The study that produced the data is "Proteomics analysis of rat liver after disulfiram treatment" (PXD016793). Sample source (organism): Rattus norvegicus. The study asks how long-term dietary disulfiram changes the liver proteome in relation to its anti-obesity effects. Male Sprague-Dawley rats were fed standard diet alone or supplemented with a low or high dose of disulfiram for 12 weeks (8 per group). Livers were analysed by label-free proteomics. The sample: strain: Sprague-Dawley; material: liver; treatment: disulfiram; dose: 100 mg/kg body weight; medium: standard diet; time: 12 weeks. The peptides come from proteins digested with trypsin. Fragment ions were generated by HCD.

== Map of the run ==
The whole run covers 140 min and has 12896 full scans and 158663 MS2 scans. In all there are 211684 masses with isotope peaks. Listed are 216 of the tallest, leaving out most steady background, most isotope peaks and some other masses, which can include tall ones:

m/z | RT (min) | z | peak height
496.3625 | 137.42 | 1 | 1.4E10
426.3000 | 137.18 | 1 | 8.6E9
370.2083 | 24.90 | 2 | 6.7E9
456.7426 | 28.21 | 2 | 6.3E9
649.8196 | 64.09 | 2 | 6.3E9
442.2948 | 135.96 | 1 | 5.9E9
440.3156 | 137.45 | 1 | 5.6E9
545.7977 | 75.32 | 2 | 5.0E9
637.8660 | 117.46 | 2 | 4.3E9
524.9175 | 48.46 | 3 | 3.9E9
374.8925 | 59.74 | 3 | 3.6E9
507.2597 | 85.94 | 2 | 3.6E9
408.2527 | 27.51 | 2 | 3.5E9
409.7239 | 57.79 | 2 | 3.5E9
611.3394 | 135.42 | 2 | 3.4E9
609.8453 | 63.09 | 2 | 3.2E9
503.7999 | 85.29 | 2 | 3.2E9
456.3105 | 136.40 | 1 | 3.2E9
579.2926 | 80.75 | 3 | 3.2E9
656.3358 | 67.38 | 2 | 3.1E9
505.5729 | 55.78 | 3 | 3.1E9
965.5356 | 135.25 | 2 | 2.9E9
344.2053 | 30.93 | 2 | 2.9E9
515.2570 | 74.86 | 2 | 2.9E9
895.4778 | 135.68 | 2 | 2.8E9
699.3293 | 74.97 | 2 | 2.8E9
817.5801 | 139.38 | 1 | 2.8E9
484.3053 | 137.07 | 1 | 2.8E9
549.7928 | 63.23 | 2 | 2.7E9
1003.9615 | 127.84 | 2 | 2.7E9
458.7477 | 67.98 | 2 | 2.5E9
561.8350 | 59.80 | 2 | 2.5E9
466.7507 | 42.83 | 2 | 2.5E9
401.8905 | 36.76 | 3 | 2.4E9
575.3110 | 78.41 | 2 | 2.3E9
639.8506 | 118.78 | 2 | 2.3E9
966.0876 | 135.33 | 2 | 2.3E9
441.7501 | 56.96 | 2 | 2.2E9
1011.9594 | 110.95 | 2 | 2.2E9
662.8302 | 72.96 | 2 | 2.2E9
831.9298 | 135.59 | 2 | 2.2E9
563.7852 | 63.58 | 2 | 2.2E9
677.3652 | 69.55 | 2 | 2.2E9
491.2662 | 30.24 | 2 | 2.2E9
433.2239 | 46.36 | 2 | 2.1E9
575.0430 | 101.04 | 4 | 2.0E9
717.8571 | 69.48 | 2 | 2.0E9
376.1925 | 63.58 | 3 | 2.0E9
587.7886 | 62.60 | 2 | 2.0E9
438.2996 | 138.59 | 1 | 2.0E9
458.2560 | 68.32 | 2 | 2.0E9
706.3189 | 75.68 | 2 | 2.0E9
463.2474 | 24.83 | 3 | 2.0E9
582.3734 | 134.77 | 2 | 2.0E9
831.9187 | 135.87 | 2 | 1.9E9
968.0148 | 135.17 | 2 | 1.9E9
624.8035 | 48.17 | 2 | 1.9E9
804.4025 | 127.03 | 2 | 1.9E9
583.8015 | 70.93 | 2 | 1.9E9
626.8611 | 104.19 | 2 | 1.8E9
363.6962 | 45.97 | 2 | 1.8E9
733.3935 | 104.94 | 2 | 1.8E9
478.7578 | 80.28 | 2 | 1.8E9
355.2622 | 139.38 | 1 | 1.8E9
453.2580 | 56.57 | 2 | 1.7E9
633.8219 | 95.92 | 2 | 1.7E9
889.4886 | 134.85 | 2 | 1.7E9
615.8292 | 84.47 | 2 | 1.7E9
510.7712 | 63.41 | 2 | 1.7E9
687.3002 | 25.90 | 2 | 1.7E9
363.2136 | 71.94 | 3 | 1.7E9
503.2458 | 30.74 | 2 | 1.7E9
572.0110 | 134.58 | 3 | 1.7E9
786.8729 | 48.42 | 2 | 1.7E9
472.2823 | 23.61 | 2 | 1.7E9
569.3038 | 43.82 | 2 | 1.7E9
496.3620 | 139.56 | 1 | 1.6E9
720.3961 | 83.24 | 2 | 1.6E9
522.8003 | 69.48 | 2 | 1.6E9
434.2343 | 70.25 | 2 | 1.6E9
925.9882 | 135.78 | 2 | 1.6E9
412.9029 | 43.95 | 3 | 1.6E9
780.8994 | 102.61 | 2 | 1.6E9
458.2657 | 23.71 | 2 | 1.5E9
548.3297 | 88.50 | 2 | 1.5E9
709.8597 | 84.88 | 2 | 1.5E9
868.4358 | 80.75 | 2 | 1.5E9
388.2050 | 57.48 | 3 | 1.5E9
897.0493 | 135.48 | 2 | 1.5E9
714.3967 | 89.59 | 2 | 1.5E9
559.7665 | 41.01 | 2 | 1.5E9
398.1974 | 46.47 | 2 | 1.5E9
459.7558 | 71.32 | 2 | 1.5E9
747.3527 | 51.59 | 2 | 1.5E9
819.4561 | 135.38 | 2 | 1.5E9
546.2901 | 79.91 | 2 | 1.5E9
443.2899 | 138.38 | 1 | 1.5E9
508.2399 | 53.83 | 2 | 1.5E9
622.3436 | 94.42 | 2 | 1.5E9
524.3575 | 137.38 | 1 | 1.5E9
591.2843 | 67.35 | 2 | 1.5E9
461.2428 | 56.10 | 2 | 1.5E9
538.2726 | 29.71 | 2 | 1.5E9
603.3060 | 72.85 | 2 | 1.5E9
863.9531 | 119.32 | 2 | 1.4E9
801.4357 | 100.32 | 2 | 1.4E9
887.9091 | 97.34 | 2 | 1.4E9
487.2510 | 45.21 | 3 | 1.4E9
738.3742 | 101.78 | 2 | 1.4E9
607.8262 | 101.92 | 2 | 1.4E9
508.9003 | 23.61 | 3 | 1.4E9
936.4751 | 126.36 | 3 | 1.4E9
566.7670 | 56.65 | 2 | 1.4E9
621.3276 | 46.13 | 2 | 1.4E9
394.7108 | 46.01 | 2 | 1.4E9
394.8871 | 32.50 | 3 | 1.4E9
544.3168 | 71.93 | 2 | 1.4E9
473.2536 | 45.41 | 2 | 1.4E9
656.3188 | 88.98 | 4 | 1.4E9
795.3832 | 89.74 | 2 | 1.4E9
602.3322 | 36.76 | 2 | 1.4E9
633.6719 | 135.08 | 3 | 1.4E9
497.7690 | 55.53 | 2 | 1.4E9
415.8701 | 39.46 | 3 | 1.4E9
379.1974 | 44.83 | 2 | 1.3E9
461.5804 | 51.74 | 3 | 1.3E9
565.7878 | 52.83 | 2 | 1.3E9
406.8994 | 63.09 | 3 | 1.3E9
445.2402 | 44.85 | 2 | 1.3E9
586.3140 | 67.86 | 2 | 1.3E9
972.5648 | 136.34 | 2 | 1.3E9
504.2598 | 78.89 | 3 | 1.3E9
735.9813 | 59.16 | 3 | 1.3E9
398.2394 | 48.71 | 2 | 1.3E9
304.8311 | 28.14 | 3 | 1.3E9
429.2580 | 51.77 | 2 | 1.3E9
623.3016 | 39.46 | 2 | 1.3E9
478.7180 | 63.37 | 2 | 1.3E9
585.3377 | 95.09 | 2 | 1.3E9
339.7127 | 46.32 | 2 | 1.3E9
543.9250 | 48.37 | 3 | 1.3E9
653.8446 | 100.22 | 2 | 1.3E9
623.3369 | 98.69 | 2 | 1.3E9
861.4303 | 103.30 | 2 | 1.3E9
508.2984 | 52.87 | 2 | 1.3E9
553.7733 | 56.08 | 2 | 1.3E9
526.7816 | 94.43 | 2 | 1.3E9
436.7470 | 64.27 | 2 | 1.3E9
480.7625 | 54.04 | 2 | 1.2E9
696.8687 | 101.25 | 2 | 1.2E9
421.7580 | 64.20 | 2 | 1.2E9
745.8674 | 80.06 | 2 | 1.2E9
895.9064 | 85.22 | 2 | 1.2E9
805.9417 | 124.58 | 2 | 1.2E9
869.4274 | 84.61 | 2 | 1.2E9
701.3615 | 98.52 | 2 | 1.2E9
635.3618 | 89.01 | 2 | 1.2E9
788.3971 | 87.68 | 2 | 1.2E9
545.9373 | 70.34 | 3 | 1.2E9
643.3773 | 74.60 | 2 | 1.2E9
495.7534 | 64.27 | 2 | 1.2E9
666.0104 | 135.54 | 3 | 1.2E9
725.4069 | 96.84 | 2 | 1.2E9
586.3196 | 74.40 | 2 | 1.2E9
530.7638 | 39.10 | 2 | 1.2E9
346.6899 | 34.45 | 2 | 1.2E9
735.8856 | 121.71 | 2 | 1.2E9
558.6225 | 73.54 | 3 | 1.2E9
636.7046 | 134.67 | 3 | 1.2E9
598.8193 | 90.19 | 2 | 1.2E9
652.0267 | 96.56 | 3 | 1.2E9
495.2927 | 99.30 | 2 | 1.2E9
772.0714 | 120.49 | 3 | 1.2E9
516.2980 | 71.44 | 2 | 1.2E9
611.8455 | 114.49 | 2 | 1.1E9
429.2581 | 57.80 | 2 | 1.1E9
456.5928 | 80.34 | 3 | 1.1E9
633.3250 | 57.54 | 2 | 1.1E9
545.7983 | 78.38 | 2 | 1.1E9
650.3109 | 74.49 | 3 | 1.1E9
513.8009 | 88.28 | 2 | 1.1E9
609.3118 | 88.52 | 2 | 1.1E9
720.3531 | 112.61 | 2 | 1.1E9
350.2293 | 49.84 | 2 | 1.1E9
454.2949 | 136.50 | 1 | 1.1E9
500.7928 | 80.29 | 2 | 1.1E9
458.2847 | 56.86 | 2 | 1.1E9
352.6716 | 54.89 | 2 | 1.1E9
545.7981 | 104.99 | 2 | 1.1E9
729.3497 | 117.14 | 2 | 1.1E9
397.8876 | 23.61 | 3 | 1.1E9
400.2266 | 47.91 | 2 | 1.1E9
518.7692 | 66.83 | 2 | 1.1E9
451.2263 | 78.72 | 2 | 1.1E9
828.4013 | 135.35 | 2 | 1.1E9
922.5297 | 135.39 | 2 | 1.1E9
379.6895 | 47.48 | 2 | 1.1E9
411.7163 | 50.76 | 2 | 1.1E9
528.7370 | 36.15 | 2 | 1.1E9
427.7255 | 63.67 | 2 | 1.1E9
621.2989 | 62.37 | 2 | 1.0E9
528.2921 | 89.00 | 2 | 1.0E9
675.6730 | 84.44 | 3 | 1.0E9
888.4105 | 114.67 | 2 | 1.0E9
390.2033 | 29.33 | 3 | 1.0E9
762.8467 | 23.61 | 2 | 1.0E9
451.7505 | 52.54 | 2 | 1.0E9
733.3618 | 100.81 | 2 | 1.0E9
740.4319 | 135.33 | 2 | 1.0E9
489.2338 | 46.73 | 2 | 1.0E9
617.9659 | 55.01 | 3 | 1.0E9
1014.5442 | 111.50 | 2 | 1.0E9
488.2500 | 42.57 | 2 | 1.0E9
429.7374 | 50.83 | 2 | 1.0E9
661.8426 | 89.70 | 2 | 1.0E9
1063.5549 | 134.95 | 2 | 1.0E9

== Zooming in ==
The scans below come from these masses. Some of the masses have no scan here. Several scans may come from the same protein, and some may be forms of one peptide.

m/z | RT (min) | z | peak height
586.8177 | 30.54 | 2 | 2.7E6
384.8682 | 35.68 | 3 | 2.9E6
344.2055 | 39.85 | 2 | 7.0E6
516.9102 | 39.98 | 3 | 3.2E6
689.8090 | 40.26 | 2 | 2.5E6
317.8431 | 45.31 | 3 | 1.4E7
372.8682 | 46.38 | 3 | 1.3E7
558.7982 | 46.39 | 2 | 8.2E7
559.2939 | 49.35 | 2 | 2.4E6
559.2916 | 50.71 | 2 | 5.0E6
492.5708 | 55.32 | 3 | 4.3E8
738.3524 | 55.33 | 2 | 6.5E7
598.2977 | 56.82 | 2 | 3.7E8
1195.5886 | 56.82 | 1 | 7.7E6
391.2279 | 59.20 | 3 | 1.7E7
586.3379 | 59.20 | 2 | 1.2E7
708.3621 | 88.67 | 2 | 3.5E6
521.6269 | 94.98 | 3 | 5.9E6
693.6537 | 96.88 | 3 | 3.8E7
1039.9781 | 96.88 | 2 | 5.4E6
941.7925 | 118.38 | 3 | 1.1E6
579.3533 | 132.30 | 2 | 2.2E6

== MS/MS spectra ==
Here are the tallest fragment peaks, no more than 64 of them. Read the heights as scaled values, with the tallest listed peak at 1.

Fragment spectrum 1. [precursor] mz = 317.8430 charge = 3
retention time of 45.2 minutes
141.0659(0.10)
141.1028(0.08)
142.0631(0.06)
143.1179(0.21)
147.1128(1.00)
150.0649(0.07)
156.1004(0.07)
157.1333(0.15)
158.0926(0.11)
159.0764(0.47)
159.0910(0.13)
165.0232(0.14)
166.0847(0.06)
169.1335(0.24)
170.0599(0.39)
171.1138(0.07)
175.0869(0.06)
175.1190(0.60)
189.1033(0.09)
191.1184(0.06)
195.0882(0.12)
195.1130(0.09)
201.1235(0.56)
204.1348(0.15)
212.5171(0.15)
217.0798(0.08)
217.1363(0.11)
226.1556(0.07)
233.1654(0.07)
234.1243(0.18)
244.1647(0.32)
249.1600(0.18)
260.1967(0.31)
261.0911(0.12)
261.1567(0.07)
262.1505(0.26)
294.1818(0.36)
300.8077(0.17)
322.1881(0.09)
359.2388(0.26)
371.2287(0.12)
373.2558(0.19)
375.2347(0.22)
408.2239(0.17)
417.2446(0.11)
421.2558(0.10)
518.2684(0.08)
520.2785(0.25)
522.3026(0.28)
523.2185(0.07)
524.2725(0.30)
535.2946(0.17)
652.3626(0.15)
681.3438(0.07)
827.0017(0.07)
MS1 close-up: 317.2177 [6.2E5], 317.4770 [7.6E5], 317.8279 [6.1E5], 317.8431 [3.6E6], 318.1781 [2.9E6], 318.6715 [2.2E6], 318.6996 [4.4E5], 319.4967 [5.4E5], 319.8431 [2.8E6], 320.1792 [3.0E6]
Top hit: unknown

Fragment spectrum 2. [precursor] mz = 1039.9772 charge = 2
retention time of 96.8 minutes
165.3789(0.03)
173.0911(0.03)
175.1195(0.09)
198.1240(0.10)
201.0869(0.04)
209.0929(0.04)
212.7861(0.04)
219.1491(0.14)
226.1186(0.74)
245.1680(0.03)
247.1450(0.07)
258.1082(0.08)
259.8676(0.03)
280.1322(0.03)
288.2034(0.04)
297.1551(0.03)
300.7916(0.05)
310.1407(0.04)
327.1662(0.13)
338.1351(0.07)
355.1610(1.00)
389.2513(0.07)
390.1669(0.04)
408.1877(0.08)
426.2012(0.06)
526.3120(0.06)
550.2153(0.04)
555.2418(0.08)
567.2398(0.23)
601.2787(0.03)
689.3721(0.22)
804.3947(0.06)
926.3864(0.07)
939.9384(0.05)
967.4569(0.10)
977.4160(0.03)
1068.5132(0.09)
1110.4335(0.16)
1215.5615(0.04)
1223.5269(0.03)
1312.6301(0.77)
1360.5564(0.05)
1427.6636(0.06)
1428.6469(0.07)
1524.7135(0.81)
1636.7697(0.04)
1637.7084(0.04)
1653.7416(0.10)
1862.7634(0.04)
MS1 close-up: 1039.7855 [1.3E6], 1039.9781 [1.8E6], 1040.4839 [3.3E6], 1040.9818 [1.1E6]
Top hit: EAPQEPDPFTYDYHTLR (99%)
Labelled peaks: 173.0911 (a2) | 175.1195 (y1) | 198.1240 (internal PQ-CO) | 201.0869 (b2) | 226.1186 (internal PQ) | 258.1082 (internal QE) | 280.1322 (b3-H2O) | 288.2034 (y2) | 297.1551 (internal APQ) | 310.1407 (internal PDP) | 355.1610 (internal PQE) | 389.2513 (y3) | 408.1877 (b4-H2O) | 426.2012 (b4) | 526.3120 (y4) | 555.2418 (b5) | 567.2398 (internal PQEPD) | 689.3721 (y5) | 804.3947 (y6) | 939.9384 (y15^2) | 967.4569 (y7) | 1068.5132 (y8) | 1312.6301 (y10) | 1427.6636 (y11) | 1524.7135 (y12) | 1653.7416 (y13)

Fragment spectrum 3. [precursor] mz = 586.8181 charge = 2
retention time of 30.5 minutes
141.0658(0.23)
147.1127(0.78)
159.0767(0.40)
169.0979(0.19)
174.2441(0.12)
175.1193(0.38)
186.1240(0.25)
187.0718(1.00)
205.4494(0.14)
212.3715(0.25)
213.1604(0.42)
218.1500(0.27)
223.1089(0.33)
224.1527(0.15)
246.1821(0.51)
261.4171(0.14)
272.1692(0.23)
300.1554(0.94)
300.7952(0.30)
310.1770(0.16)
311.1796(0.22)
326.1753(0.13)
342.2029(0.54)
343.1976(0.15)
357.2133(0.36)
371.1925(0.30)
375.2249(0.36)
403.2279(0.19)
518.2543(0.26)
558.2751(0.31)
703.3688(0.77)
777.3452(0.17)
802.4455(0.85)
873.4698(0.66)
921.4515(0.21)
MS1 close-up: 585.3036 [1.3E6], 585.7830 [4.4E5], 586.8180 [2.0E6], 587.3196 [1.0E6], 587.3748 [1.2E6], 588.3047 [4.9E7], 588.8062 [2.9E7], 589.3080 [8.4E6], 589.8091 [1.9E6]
Top hit: GELAVK[+57.0215]DANAK (75%) or none of these (25%)
Labelled peaks: 147.1127 (y1) | 159.0767 (a2) | 187.0718 (b2) | 218.1500 (y2) | 300.1554 (b3) | 343.1976 (a4) | 371.1925 (b4) | 403.2279 (y4) | 518.2543 (y5) | 703.3688 (y6) | 802.4455 (y7) | 873.4698 (y8)

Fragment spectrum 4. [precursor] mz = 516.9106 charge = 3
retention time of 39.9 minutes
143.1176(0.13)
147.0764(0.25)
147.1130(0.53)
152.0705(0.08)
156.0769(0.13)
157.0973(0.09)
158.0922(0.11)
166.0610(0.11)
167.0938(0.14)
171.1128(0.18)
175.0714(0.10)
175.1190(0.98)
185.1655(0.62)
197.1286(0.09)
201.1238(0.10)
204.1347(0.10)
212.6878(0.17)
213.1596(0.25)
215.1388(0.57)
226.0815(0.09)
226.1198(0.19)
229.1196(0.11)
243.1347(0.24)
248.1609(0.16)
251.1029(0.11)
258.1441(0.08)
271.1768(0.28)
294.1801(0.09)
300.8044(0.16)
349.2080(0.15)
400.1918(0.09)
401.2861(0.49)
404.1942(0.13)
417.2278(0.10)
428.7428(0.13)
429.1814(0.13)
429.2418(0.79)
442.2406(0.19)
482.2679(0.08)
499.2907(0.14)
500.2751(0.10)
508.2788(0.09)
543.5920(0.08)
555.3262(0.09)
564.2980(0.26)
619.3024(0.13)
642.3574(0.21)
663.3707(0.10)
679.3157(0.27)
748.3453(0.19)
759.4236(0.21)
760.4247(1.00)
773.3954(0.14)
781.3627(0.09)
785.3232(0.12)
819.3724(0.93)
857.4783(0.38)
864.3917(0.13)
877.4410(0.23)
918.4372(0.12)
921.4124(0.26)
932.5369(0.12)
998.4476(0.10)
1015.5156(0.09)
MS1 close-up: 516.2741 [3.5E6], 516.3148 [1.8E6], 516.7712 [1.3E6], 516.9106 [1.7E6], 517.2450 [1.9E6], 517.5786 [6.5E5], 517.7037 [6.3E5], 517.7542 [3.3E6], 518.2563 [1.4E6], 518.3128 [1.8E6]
Top hit: LESGM[+15.9949]QNMSIH[+57.0215]TK (70%) or none of these (30%)
Labelled peaks: 147.1130 (y1) | 215.1388 (a2) | 243.1347 (b2) | 248.1609 (y2) | 442.2406 (y3) | 555.3262 (y4) | 642.3574 (y5) | 773.3954 (y6)

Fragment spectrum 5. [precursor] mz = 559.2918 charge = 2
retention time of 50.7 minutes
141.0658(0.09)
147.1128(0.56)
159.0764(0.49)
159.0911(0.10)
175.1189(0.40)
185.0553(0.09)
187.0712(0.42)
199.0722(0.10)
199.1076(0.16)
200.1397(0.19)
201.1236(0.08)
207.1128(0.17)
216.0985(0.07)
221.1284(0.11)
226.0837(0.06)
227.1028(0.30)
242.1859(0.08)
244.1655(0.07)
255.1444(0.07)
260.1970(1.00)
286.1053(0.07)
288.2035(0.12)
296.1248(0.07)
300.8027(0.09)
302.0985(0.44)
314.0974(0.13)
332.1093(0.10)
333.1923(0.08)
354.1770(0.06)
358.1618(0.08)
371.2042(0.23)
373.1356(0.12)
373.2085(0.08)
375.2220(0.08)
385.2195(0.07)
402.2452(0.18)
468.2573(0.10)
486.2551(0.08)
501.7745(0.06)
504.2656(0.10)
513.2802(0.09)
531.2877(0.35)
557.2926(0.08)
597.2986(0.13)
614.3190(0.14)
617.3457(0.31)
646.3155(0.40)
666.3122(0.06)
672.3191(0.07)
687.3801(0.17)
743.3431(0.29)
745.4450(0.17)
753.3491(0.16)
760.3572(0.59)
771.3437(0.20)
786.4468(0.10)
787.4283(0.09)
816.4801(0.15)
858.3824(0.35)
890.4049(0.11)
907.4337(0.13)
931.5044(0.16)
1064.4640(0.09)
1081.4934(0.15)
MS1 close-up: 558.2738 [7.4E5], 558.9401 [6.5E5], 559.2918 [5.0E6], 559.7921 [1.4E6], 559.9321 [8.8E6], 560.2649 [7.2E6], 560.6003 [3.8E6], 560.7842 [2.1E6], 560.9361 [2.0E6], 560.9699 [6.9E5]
Top hit: DAN[+0.9840]AKLEDLK (99%)
Labelled peaks: 147.1128 (y1) | 159.0764 (a2) | 187.0712 (b2) | 200.1397 (internal AK) | 242.1859 (y2-H2O) | 260.1970 (y2) | 302.0985 (b3) | 358.1618 (internal LED) | 373.1356 (b4) | 375.2220 (y3) | 486.2551 (y4-H2O) | 501.7745 (y9^2) | 504.2656 (y4) | 614.3190 (b6) | 617.3457 (y5) | 745.4450 (y6) | 816.4801 (y7) | 858.3824 (b8) | 931.5044 (y8)

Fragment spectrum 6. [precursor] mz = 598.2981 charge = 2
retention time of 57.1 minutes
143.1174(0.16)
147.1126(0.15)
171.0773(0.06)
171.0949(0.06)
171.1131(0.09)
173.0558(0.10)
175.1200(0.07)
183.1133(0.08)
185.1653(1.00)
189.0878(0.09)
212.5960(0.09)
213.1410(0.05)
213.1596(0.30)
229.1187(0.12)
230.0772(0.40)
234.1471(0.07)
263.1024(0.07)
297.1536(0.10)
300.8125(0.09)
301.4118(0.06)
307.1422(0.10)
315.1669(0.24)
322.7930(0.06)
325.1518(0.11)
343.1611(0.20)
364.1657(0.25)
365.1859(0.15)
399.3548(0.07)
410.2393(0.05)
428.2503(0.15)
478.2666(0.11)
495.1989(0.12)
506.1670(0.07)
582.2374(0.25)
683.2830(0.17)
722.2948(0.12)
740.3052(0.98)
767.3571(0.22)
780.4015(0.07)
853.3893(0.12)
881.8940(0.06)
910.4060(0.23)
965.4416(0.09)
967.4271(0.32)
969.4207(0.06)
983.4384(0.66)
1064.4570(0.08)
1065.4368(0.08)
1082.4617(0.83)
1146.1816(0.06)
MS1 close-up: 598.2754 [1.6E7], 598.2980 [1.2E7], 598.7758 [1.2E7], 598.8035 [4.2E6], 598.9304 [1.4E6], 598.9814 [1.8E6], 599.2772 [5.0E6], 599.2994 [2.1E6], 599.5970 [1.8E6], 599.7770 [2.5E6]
Top hit: LVSESSDIMSK (99%)
Labelled peaks: 147.1126 (y1) | 185.1653 (a2) | 213.1596 (b2) | 234.1471 (y2) | 297.1536 (y5^2) | 365.1859 (y3) | 478.2666 (y4) | 767.3571 (y7) | 965.4416 (y9-H2O) | 983.4384 (y9)

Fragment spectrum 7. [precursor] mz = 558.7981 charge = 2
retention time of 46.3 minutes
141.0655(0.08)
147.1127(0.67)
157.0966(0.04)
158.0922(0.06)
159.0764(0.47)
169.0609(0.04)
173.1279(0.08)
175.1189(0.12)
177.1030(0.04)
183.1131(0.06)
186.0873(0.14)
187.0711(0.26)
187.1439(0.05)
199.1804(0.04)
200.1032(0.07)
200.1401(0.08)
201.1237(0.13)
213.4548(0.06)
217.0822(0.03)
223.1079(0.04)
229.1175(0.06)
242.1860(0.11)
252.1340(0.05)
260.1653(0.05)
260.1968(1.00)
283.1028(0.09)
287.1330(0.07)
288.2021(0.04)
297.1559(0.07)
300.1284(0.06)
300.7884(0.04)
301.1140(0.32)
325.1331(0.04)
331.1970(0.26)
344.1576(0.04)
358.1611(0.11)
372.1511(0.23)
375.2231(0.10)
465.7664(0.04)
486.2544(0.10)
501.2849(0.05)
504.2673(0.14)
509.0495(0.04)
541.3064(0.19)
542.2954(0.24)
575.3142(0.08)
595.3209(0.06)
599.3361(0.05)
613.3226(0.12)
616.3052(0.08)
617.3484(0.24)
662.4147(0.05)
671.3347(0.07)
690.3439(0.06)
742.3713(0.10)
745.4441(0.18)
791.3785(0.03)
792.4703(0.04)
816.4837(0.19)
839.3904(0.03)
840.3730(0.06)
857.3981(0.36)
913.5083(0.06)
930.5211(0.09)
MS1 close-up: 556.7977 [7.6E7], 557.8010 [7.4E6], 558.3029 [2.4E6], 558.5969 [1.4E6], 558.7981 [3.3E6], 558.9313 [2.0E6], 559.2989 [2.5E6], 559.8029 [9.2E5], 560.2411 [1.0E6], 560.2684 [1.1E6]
Relative to scan 5, this peptide measures about 0.99 Da lighter. The peaks in common include that scan's b2, y1, y2, y3, y4, y5, y6 and y7. Moved by the same mass, divided by the ion's charge: scan 5's b3 to 301.1140, b4 to 372.1511, b8 to 857.3981, y8 to 930.5211, y9^2 to 501.2849.
Top hit: DANAKLEDLK (99%)
Labelled peaks: 147.1127 (y1) | 158.0922 (internal AN-CO) | 159.0764 (a2) | 169.0609 (b2-H2O) | 186.0873 (internal AN) | 187.0711 (b2) | 200.1401 (internal AK) | 201.1237 (internal DL-CO) | 229.1175 (internal DL) | 242.1860 (y2-H2O) | 260.1968 (y2) | 283.1028 (b3-H2O) | 301.1140 (b3) | 344.1576 (a4) | 358.1611 (internal LED) | 372.1511 (b4) | 375.2231 (y3) | 465.7664 (y8^2) | 486.2544 (y4-H2O) | 501.2849 (y9^2) | 504.2673 (y4) | 595.3209 (b6-H2O) | 599.3361 (y5-H2O) | 617.3484 (y5) | 742.3713 (b7) | 745.4441 (y6) | 816.4837 (y7) | 839.3904 (b8-H2O) | 840.3730 (b8-NH3) | 857.3981 (b8) | 930.5211 (y8)

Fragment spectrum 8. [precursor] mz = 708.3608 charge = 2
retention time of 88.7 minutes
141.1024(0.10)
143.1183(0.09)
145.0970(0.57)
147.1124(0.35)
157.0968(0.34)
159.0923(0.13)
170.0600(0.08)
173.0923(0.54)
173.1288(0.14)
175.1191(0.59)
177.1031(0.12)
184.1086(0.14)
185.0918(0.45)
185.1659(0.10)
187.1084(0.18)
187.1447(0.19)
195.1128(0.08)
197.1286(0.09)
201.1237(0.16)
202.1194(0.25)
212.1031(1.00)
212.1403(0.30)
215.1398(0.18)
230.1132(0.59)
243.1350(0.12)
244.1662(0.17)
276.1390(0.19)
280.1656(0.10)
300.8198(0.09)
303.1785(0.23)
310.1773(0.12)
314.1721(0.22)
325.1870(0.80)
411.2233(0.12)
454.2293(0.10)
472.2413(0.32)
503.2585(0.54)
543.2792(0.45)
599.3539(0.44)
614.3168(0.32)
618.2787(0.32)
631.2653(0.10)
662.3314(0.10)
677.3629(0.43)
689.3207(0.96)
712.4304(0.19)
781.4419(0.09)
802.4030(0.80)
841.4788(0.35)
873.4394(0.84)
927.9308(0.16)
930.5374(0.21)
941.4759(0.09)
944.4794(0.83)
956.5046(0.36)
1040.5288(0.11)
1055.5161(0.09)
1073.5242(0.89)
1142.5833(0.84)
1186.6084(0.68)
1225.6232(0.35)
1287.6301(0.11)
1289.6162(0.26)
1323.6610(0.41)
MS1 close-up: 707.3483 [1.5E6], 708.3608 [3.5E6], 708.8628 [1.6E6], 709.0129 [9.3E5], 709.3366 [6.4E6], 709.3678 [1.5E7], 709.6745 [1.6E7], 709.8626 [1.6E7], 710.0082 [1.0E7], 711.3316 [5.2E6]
Top hit: [+57.0215]-ATLEAAIADAEQR (70%) or none of these (30%)
Labelled peaks: 175.1191 (y1) | 187.1447 (internal TL-CO) | 197.1286 (internal TL-H2O) | 202.1194 (a2) | 212.1031 (b2-H2O) | 215.1398 (internal TL) | 230.1132 (b2) | 243.1350 (internal LE) | 303.1785 (y2) | 314.1721 (internal LEA) | 325.1870 (b3-H2O) | 454.2293 (b4-H2O) | 472.2413 (b4) | 503.2585 (y4) | 543.2792 (b5) | 614.3168 (b6) | 618.2787 (y5) | 689.3207 (y6) | 802.4030 (y7) | 873.4394 (y8) | 944.4794 (y9) | 1055.5161 (y10-H2O) | 1073.5242 (y10) | 1186.6084 (y11)

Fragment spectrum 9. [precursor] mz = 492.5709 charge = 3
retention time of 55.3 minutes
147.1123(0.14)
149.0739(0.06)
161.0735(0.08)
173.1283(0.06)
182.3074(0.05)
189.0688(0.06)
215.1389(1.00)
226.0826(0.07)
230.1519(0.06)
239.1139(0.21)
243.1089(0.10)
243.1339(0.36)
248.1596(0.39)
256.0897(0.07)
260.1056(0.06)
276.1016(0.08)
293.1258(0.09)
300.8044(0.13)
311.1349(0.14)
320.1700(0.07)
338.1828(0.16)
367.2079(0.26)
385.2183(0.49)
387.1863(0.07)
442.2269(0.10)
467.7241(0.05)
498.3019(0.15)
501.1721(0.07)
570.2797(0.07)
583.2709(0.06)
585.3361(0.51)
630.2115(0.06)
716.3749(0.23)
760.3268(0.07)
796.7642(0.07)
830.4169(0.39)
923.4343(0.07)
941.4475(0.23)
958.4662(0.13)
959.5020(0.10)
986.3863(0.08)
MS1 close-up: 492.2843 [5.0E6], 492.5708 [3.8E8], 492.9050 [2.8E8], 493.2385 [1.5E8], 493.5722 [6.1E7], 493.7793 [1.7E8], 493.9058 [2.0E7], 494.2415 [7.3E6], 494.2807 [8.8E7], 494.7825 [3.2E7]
Top hit: LESGMQNMSIHTK (99%)
Labelled peaks: 147.1123 (y1) | 161.0735 (internal GM-CO) | 189.0688 (internal GM) | 215.1389 (a2) | 230.1519 (y2-H2O) | 239.1139 (internal HT) | 243.1089 (internal QN) | 243.1339 (b2) | 248.1596 (y2) | 260.1056 (internal MQ) | 276.1016 (internal SGM) | 320.1700 (internal SIH-H2O) | 338.1828 (internal SIH) | 367.2079 (y3-H2O) | 385.2183 (y3) | 387.1863 (b4) | 498.3019 (y4) | 585.3361 (y5) | 716.3749 (y6) | 760.3268 (b7) | 830.4169 (y7) | 941.4475 (y8-NH3) | 958.4662 (y8)

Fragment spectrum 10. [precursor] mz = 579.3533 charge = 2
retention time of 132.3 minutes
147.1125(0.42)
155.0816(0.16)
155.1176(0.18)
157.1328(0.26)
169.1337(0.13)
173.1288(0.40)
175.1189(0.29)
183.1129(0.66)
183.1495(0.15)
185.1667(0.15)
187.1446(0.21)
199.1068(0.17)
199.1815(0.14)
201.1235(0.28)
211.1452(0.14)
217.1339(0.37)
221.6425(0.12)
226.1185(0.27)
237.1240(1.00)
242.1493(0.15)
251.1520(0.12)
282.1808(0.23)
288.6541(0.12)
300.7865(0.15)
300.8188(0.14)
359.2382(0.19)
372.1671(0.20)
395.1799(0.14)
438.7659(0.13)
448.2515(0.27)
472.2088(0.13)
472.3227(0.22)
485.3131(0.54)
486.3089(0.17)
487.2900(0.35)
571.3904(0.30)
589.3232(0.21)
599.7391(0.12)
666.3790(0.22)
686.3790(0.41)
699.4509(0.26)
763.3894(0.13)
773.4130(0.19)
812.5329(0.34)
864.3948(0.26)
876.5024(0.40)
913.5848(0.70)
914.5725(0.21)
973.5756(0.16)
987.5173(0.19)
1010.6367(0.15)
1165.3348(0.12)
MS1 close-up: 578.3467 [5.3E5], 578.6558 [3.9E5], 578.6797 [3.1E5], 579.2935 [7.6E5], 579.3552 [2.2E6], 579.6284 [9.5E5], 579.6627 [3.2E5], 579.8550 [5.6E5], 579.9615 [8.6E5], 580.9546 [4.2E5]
Top hit: FPTLQVLALR (99%)
Labelled peaks: 175.1189 (y1) | 217.1339 (a2) | 359.2382 (y3) | 472.3227 (y4) | 571.3904 (y5) | 686.3790 (b6) | 699.4509 (y6) | 812.5329 (y7) | 913.5848 (y8) | 1010.6367 (y9)

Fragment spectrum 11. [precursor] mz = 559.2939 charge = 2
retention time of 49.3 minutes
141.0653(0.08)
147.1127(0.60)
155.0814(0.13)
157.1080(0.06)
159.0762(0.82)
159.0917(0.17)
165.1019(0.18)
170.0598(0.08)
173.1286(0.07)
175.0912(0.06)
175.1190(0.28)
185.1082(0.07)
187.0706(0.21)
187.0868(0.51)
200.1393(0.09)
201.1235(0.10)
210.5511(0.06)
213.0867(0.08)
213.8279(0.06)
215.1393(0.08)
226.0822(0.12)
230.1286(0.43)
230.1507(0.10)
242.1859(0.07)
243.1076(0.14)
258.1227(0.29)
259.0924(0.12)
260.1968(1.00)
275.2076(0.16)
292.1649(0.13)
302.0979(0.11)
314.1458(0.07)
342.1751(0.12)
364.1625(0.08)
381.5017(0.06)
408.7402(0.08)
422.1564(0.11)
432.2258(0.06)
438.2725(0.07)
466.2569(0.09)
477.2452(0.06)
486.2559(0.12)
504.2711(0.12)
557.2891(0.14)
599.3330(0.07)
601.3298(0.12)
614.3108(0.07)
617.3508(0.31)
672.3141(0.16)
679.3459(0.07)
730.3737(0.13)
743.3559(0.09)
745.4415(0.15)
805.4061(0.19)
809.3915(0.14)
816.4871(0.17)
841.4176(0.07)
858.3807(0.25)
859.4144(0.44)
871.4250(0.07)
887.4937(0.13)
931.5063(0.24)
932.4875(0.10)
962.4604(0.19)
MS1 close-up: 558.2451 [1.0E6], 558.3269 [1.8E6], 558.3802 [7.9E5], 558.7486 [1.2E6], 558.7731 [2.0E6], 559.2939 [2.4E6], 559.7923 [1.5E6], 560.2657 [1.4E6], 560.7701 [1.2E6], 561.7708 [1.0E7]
Same precursor as scan 5. Shared peaks include scan 5's b8, y1, y2, y4, y5, y6, y7 and y8.
Top hit: DAN[+0.9840]AKLEDLK (99%)
Labelled peaks: 147.1127 (y1) | 159.0762 (a2) | 187.0706 (b2) | 200.1393 (internal AK) | 242.1859 (y2-H2O) | 260.1968 (y2) | 302.0979 (b3) | 408.7402 (y7^2) | 466.2569 (y8^2) | 486.2559 (y4-H2O) | 504.2711 (y4) | 599.3330 (y5-H2O) | 614.3108 (b6) | 617.3508 (y5) | 743.3559 (b7) | 745.4415 (y6) | 816.4871 (y7) | 858.3807 (b8) | 931.5063 (y8)

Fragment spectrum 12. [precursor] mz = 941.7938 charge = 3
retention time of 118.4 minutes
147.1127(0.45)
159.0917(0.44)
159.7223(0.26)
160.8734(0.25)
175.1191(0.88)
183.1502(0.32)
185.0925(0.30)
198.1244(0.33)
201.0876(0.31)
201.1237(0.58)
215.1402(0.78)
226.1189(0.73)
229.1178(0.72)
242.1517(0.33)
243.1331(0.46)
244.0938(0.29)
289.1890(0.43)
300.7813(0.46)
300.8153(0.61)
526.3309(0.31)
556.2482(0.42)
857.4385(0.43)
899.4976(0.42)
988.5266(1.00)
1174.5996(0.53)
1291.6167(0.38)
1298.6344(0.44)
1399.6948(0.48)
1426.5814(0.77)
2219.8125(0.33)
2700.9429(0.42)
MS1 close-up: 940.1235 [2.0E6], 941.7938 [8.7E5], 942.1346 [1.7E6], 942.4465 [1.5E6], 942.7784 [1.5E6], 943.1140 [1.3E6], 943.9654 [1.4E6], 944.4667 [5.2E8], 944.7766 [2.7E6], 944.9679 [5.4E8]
Top hit: no confident match

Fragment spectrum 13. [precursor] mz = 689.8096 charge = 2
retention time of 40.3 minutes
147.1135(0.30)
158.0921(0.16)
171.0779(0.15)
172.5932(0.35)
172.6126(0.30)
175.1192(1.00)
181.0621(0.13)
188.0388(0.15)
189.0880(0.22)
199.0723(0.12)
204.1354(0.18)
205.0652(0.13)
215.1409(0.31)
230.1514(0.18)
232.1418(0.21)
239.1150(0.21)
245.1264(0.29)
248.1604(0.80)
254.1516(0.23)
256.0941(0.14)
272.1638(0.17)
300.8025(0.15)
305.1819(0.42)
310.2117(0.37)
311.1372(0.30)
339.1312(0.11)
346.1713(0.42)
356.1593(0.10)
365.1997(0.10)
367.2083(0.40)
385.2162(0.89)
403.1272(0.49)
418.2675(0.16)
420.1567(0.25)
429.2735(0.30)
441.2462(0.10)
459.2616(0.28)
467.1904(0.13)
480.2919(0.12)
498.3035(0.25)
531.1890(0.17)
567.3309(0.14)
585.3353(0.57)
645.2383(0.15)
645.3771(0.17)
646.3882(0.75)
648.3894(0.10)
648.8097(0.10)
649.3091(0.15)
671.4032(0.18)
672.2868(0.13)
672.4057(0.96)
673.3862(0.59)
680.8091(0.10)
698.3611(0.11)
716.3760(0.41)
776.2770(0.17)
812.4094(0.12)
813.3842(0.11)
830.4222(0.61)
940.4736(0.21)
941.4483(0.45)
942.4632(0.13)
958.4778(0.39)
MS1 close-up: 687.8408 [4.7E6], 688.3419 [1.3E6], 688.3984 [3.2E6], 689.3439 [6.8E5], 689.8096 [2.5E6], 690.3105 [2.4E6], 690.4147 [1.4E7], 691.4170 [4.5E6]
Relative to scan 9, this peptide measures about 97.09 Da lighter. Shared peaks include scan 9's y1, y2, y3, y4, y5, y6, y7 and y8.
Top hit: ESGM[+15.9949]QNMSIHTK (99%)
Labelled peaks: 147.1135 (y1) | 189.0880 (a2) | 199.0723 (b2-H2O) | 205.0652 (internal GM[+15.9949]) | 230.1514 (y2-H2O) | 239.1150 (internal HT) | 248.1604 (y2) | 256.0941 (b3-H2O) | 367.2083 (y3-H2O) | 385.2162 (y3) | 403.1272 (b4-H2O) | 420.1567 (internal SGM[+15.9949]Q) | 480.2919 (y4-H2O) | 498.3035 (y4) | 531.1890 (b5-H2O) | 567.3309 (y5-H2O) | 585.3353 (y5) | 680.8091 (precursor-H2O^2) | 698.3611 (y6-H2O) | 716.3760 (y6) | 776.2770 (b7-H2O) | 812.4094 (y7-H2O) | 830.4222 (y7) | 940.4736 (y8-H2O) | 941.4483 (y8-NH3) | 958.4778 (y8)

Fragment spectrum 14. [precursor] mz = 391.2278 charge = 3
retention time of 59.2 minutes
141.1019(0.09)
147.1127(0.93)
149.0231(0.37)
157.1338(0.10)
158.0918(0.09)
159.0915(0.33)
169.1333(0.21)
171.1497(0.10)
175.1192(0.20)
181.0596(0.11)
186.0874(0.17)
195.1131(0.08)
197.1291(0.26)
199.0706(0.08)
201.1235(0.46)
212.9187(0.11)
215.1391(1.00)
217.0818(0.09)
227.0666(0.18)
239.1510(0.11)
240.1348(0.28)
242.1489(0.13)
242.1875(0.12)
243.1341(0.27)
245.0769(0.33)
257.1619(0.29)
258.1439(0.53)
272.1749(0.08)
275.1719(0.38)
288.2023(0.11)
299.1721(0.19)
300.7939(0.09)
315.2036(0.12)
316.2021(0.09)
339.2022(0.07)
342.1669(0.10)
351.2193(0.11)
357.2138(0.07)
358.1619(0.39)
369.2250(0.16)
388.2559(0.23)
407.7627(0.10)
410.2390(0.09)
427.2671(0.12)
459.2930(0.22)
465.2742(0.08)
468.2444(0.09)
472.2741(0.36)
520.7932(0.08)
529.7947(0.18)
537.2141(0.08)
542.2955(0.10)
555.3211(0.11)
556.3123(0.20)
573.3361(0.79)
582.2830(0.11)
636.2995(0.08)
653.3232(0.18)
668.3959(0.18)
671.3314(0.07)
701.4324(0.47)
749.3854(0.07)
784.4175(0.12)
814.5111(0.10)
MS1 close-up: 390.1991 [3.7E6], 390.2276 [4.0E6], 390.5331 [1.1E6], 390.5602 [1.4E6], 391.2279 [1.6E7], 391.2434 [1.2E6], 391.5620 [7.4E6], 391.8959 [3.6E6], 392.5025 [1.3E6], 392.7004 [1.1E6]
Top hit: LEDLKNALQK (99%)
Labelled peaks: 147.1127 (y1) | 158.0918 (internal NA-CO) | 186.0874 (internal NA) | 215.1391 (a2) | 217.0818 (internal ED-CO) | 227.0666 (internal ED-H2O) | 242.1489 (internal LQ) | 242.1875 (internal LK) | 243.1341 (b2) | 245.0769 (internal ED) | 257.1619 (y2-H2O) | 258.1439 (y2-NH3) | 272.1749 (y7^3) | 275.1719 (y2) | 299.1721 (internal NAL) | 351.2193 (y6^2) | 357.2138 (internal DLK) | 358.1619 (b3) | 388.2559 (y3) | 407.7627 (y7^2) | 427.2671 (internal LKNA) | 459.2930 (y4) | 465.2742 (y8^2) | 520.7932 (y9-H2O^2) | 529.7947 (y9^2) | 556.3123 (y5-NH3) | 573.3361 (y5) | 701.4324 (y6) | 784.4175 (b7) | 814.5111 (y7)

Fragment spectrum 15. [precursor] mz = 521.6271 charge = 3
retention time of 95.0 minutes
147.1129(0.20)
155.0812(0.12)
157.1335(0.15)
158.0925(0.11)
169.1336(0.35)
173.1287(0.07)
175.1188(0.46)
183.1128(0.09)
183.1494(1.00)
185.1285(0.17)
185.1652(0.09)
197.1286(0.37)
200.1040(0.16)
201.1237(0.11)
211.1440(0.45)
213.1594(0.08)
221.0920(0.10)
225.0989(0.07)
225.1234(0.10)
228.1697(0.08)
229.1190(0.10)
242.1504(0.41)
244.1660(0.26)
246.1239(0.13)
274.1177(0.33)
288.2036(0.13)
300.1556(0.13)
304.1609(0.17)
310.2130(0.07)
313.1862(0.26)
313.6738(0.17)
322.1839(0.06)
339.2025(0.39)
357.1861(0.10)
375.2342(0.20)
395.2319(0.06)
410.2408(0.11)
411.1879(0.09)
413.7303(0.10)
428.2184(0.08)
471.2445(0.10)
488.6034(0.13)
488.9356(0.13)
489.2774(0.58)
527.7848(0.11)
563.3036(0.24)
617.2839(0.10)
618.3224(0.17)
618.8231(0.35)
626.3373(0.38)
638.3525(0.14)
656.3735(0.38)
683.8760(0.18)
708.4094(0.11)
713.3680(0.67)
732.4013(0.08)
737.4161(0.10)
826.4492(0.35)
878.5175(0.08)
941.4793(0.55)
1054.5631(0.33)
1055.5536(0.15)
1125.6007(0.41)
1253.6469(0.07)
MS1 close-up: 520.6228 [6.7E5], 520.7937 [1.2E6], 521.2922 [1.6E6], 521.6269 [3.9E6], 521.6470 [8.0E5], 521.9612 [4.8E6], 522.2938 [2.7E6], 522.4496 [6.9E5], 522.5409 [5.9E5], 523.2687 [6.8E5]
Top hit: VPLQALDLSHNSLR (99%)
Labelled peaks: 157.1335 (internal AL-CO) | 158.0925 (y1-NH3) | 169.1336 (a2) | 173.1287 (internal LS-CO) | 175.1188 (y1) | 183.1128 (internal LS-H2O) | 183.1494 (internal PL-CO) | 185.1285 (internal AL) | 197.1286 (b2) | 200.1040 (internal QA) | 201.1237 (internal LS) | 211.1440 (internal PL) | 225.0989 (internal SH) | 229.1190 (internal LD) | 242.1504 (internal LQ) | 288.2036 (y2) | 300.1556 (internal ALD) | 310.2130 (b3) | 313.1862 (internal LQA) | 313.6738 (y5^2) | 339.2025 (internal PLQ) | 357.1861 (y6^2) | 375.2342 (y3) | 410.2408 (internal PLQA) | 413.7303 (y7^2) | 471.2445 (y8^2) | 488.6034 (y13^3) | 488.9356 (y13^3+i) | 489.2774 (y4) | 527.7848 (y9^2) | 563.3036 (y10^2) | 618.3224 (y11-H2O^2) | 618.8231 (y11-NH3^2) | 626.3373 (y5) | 638.3525 (internal PLQALD) | 683.8760 (y12^2) | 713.3680 (y6) | 732.4013 (y13^2) | 737.4161 (b7) | 826.4492 (y7) | 941.4793 (y8) | 1054.5631 (y9) | 1125.6007 (y10) | 1253.6469 (y11)

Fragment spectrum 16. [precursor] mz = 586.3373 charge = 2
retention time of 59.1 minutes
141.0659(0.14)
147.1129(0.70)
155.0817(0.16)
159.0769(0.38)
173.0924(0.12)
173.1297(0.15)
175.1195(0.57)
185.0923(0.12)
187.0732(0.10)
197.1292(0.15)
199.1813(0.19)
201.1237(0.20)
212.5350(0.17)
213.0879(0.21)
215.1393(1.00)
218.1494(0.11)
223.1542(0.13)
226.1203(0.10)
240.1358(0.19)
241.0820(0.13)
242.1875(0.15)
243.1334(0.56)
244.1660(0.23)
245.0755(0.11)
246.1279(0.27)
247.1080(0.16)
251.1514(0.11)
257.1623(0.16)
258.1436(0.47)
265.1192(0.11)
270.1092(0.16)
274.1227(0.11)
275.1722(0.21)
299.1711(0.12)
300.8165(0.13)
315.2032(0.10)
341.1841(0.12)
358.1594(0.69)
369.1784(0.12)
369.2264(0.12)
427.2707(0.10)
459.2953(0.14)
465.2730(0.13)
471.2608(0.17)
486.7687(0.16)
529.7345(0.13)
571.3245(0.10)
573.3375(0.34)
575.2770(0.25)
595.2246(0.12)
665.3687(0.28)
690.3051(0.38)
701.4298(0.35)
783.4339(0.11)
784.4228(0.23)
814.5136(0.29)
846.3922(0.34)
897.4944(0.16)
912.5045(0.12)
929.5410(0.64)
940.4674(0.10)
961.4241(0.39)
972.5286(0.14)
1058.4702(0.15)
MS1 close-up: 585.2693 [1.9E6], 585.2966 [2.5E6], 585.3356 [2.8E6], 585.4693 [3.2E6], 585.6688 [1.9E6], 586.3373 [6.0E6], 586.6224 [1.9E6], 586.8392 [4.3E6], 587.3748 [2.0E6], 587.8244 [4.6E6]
The same neutral mass as scan 14, at another charge and at about the same time. Shared peaks include that scan's b7, y1, y2, y4, y5, y6, y7 and y8^2.
Top hit: LEDLKNALQK (99%)
Labelled peaks: 147.1129 (y1) | 215.1393 (a2) | 242.1875 (internal LK) | 243.1334 (b2) | 245.0755 (internal ED) | 257.1623 (y2-H2O) | 258.1436 (y2-NH3) | 275.1722 (y2) | 299.1711 (internal NAL) | 358.1594 (b3) | 459.2953 (y4) | 465.2730 (y8^2) | 573.3375 (y5) | 701.4298 (y6) | 784.4228 (b7) | 814.5136 (y7) | 897.4944 (b8) | 912.5045 (y8-NH3) | 929.5410 (y8)

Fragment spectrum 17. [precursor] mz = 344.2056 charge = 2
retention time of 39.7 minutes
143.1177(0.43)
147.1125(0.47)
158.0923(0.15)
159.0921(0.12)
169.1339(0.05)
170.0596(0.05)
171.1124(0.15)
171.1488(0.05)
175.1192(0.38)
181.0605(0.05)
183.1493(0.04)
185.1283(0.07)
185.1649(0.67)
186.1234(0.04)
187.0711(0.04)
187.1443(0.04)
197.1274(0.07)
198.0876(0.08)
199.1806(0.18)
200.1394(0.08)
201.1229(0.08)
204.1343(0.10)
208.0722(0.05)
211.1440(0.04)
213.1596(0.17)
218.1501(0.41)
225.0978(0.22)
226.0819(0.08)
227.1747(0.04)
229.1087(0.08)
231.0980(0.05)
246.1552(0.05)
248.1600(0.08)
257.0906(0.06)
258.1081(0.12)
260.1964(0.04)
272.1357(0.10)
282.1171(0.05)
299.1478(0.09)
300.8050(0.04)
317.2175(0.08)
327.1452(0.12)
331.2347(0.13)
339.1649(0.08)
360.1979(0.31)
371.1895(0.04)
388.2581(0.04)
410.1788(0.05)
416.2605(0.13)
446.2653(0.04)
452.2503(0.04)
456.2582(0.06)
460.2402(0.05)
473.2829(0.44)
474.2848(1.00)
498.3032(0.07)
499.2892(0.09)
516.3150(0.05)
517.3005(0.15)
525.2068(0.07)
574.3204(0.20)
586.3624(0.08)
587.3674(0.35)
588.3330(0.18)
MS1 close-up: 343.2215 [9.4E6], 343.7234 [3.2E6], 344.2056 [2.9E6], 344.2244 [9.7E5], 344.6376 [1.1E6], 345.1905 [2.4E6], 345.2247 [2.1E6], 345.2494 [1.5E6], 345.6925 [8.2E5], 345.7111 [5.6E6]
Top hit: LGAELGK (85%) or VADALAK (5%)
Labelled peaks (first sequence): 143.1177 (a2) | 147.1125 (y1) | 171.1124 (b2) | 186.1234 (y2-H2O) | 204.1343 (y2) | 317.2175 (y3) | 371.1895 (b4) | 446.2653 (y4) | 499.2892 (y5-H2O) | 517.3005 (y5) | 574.3204 (y6)

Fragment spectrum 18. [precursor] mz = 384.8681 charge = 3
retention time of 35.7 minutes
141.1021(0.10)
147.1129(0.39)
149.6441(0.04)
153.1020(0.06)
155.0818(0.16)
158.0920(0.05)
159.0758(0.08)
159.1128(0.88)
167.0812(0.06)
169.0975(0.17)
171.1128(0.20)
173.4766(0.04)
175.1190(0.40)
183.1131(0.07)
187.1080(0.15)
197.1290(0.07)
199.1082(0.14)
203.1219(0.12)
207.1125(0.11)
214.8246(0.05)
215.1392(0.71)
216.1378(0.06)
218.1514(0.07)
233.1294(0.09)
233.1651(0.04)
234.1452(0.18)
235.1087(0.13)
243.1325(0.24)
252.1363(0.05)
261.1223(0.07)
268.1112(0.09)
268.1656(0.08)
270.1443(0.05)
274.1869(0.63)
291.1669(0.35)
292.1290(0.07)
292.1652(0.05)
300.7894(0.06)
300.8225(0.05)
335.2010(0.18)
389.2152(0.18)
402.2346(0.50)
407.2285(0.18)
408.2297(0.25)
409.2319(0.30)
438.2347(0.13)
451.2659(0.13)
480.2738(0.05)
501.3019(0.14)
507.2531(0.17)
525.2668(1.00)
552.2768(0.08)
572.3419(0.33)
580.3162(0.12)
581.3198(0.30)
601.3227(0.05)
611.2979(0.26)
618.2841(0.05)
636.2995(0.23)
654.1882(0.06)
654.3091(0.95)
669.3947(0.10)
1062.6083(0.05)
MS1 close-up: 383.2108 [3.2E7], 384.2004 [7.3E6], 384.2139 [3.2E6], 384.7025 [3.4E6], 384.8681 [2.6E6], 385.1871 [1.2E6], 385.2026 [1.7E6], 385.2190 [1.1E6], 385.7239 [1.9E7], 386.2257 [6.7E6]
Top hit: unassigned
Several fragments fit a peptide of similar m/z: TPAVPSAK (2+), giving 147.1129 (y1) | 199.1082 (b2) | 218.1514 (y2) | 270.1443 (b3) | 402.2346 (y4) | 501.3019 (y5) | 572.3419 (y6) | 669.3947 (y7)

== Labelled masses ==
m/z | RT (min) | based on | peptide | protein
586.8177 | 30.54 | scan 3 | GELAVK[+57.0215]DANAK (uncertain) | Krt8 (or a close relative), if the peptide is right
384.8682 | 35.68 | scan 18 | not assigned | -
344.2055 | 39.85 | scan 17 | LGAELGK | Prpsap1
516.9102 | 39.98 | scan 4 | LESGM[+15.9949]QNMSIH[+57.0215]TK (uncertain) | Krt8 (or a close relative), if the peptide is right
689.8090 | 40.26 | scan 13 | ESGM[+15.9949]QNMSIHTK | Krt8 (or a close relative)
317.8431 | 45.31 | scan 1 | not assigned | -
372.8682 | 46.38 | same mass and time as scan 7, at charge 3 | DANAKLEDLK | Krt8 (or a close relative)
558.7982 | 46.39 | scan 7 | DANAKLEDLK | Krt8 (or a close relative)
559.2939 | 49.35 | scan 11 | DAN[+0.9840]AKLEDLK | Krt8 (or a close relative)
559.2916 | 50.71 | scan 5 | DAN[+0.9840]AKLEDLK | Krt8 (or a close relative)
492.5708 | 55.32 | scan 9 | LESGMQNMSIHTK | Krt8 (or a close relative)
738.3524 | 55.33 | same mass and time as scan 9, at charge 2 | LESGMQNMSIHTK | Krt8 (or a close relative)
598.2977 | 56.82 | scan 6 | LVSESSDIMSK | Krt8 (or a close relative)
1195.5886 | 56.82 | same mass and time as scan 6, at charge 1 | LVSESSDIMSK | Krt8 (or a close relative)
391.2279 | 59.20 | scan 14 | LEDLKNALQK | Krt8 (or a close relative)
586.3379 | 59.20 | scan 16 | LEDLKNALQK | Krt8 (or a close relative)
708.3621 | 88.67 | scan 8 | [+57.0215]-ATLEAAIADAEQR (uncertain) | Krt8 (or a close relative), if the peptide is right
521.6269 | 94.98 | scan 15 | VPLQALDLSHNSLR | Cd14
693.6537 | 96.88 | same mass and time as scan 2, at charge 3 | EAPQEPDPFTYDYHTLR | Fxyd1
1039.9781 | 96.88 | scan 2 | EAPQEPDPFTYDYHTLR | Fxyd1
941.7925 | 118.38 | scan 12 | not assigned | -
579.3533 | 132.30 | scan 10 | FPTLQVLALR | Cd14

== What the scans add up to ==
- Scans 5, 6, 7, 9, 11, 13, 14 and 16: 5 peptides of Keratin, type II cytoskeletal 8 (Krt8, Q10758). These scans cover residues 348-362, 402-414 and 473-483 of its 483 residues. Scans 3, 4 and 8 may belong here too.
- Scans 10 and 15: 2 peptides of Monocyte differentiation antigen CD14 (Cd14, Q63691). These scans cover residues 223-232 and 251-264 of its 372 residues.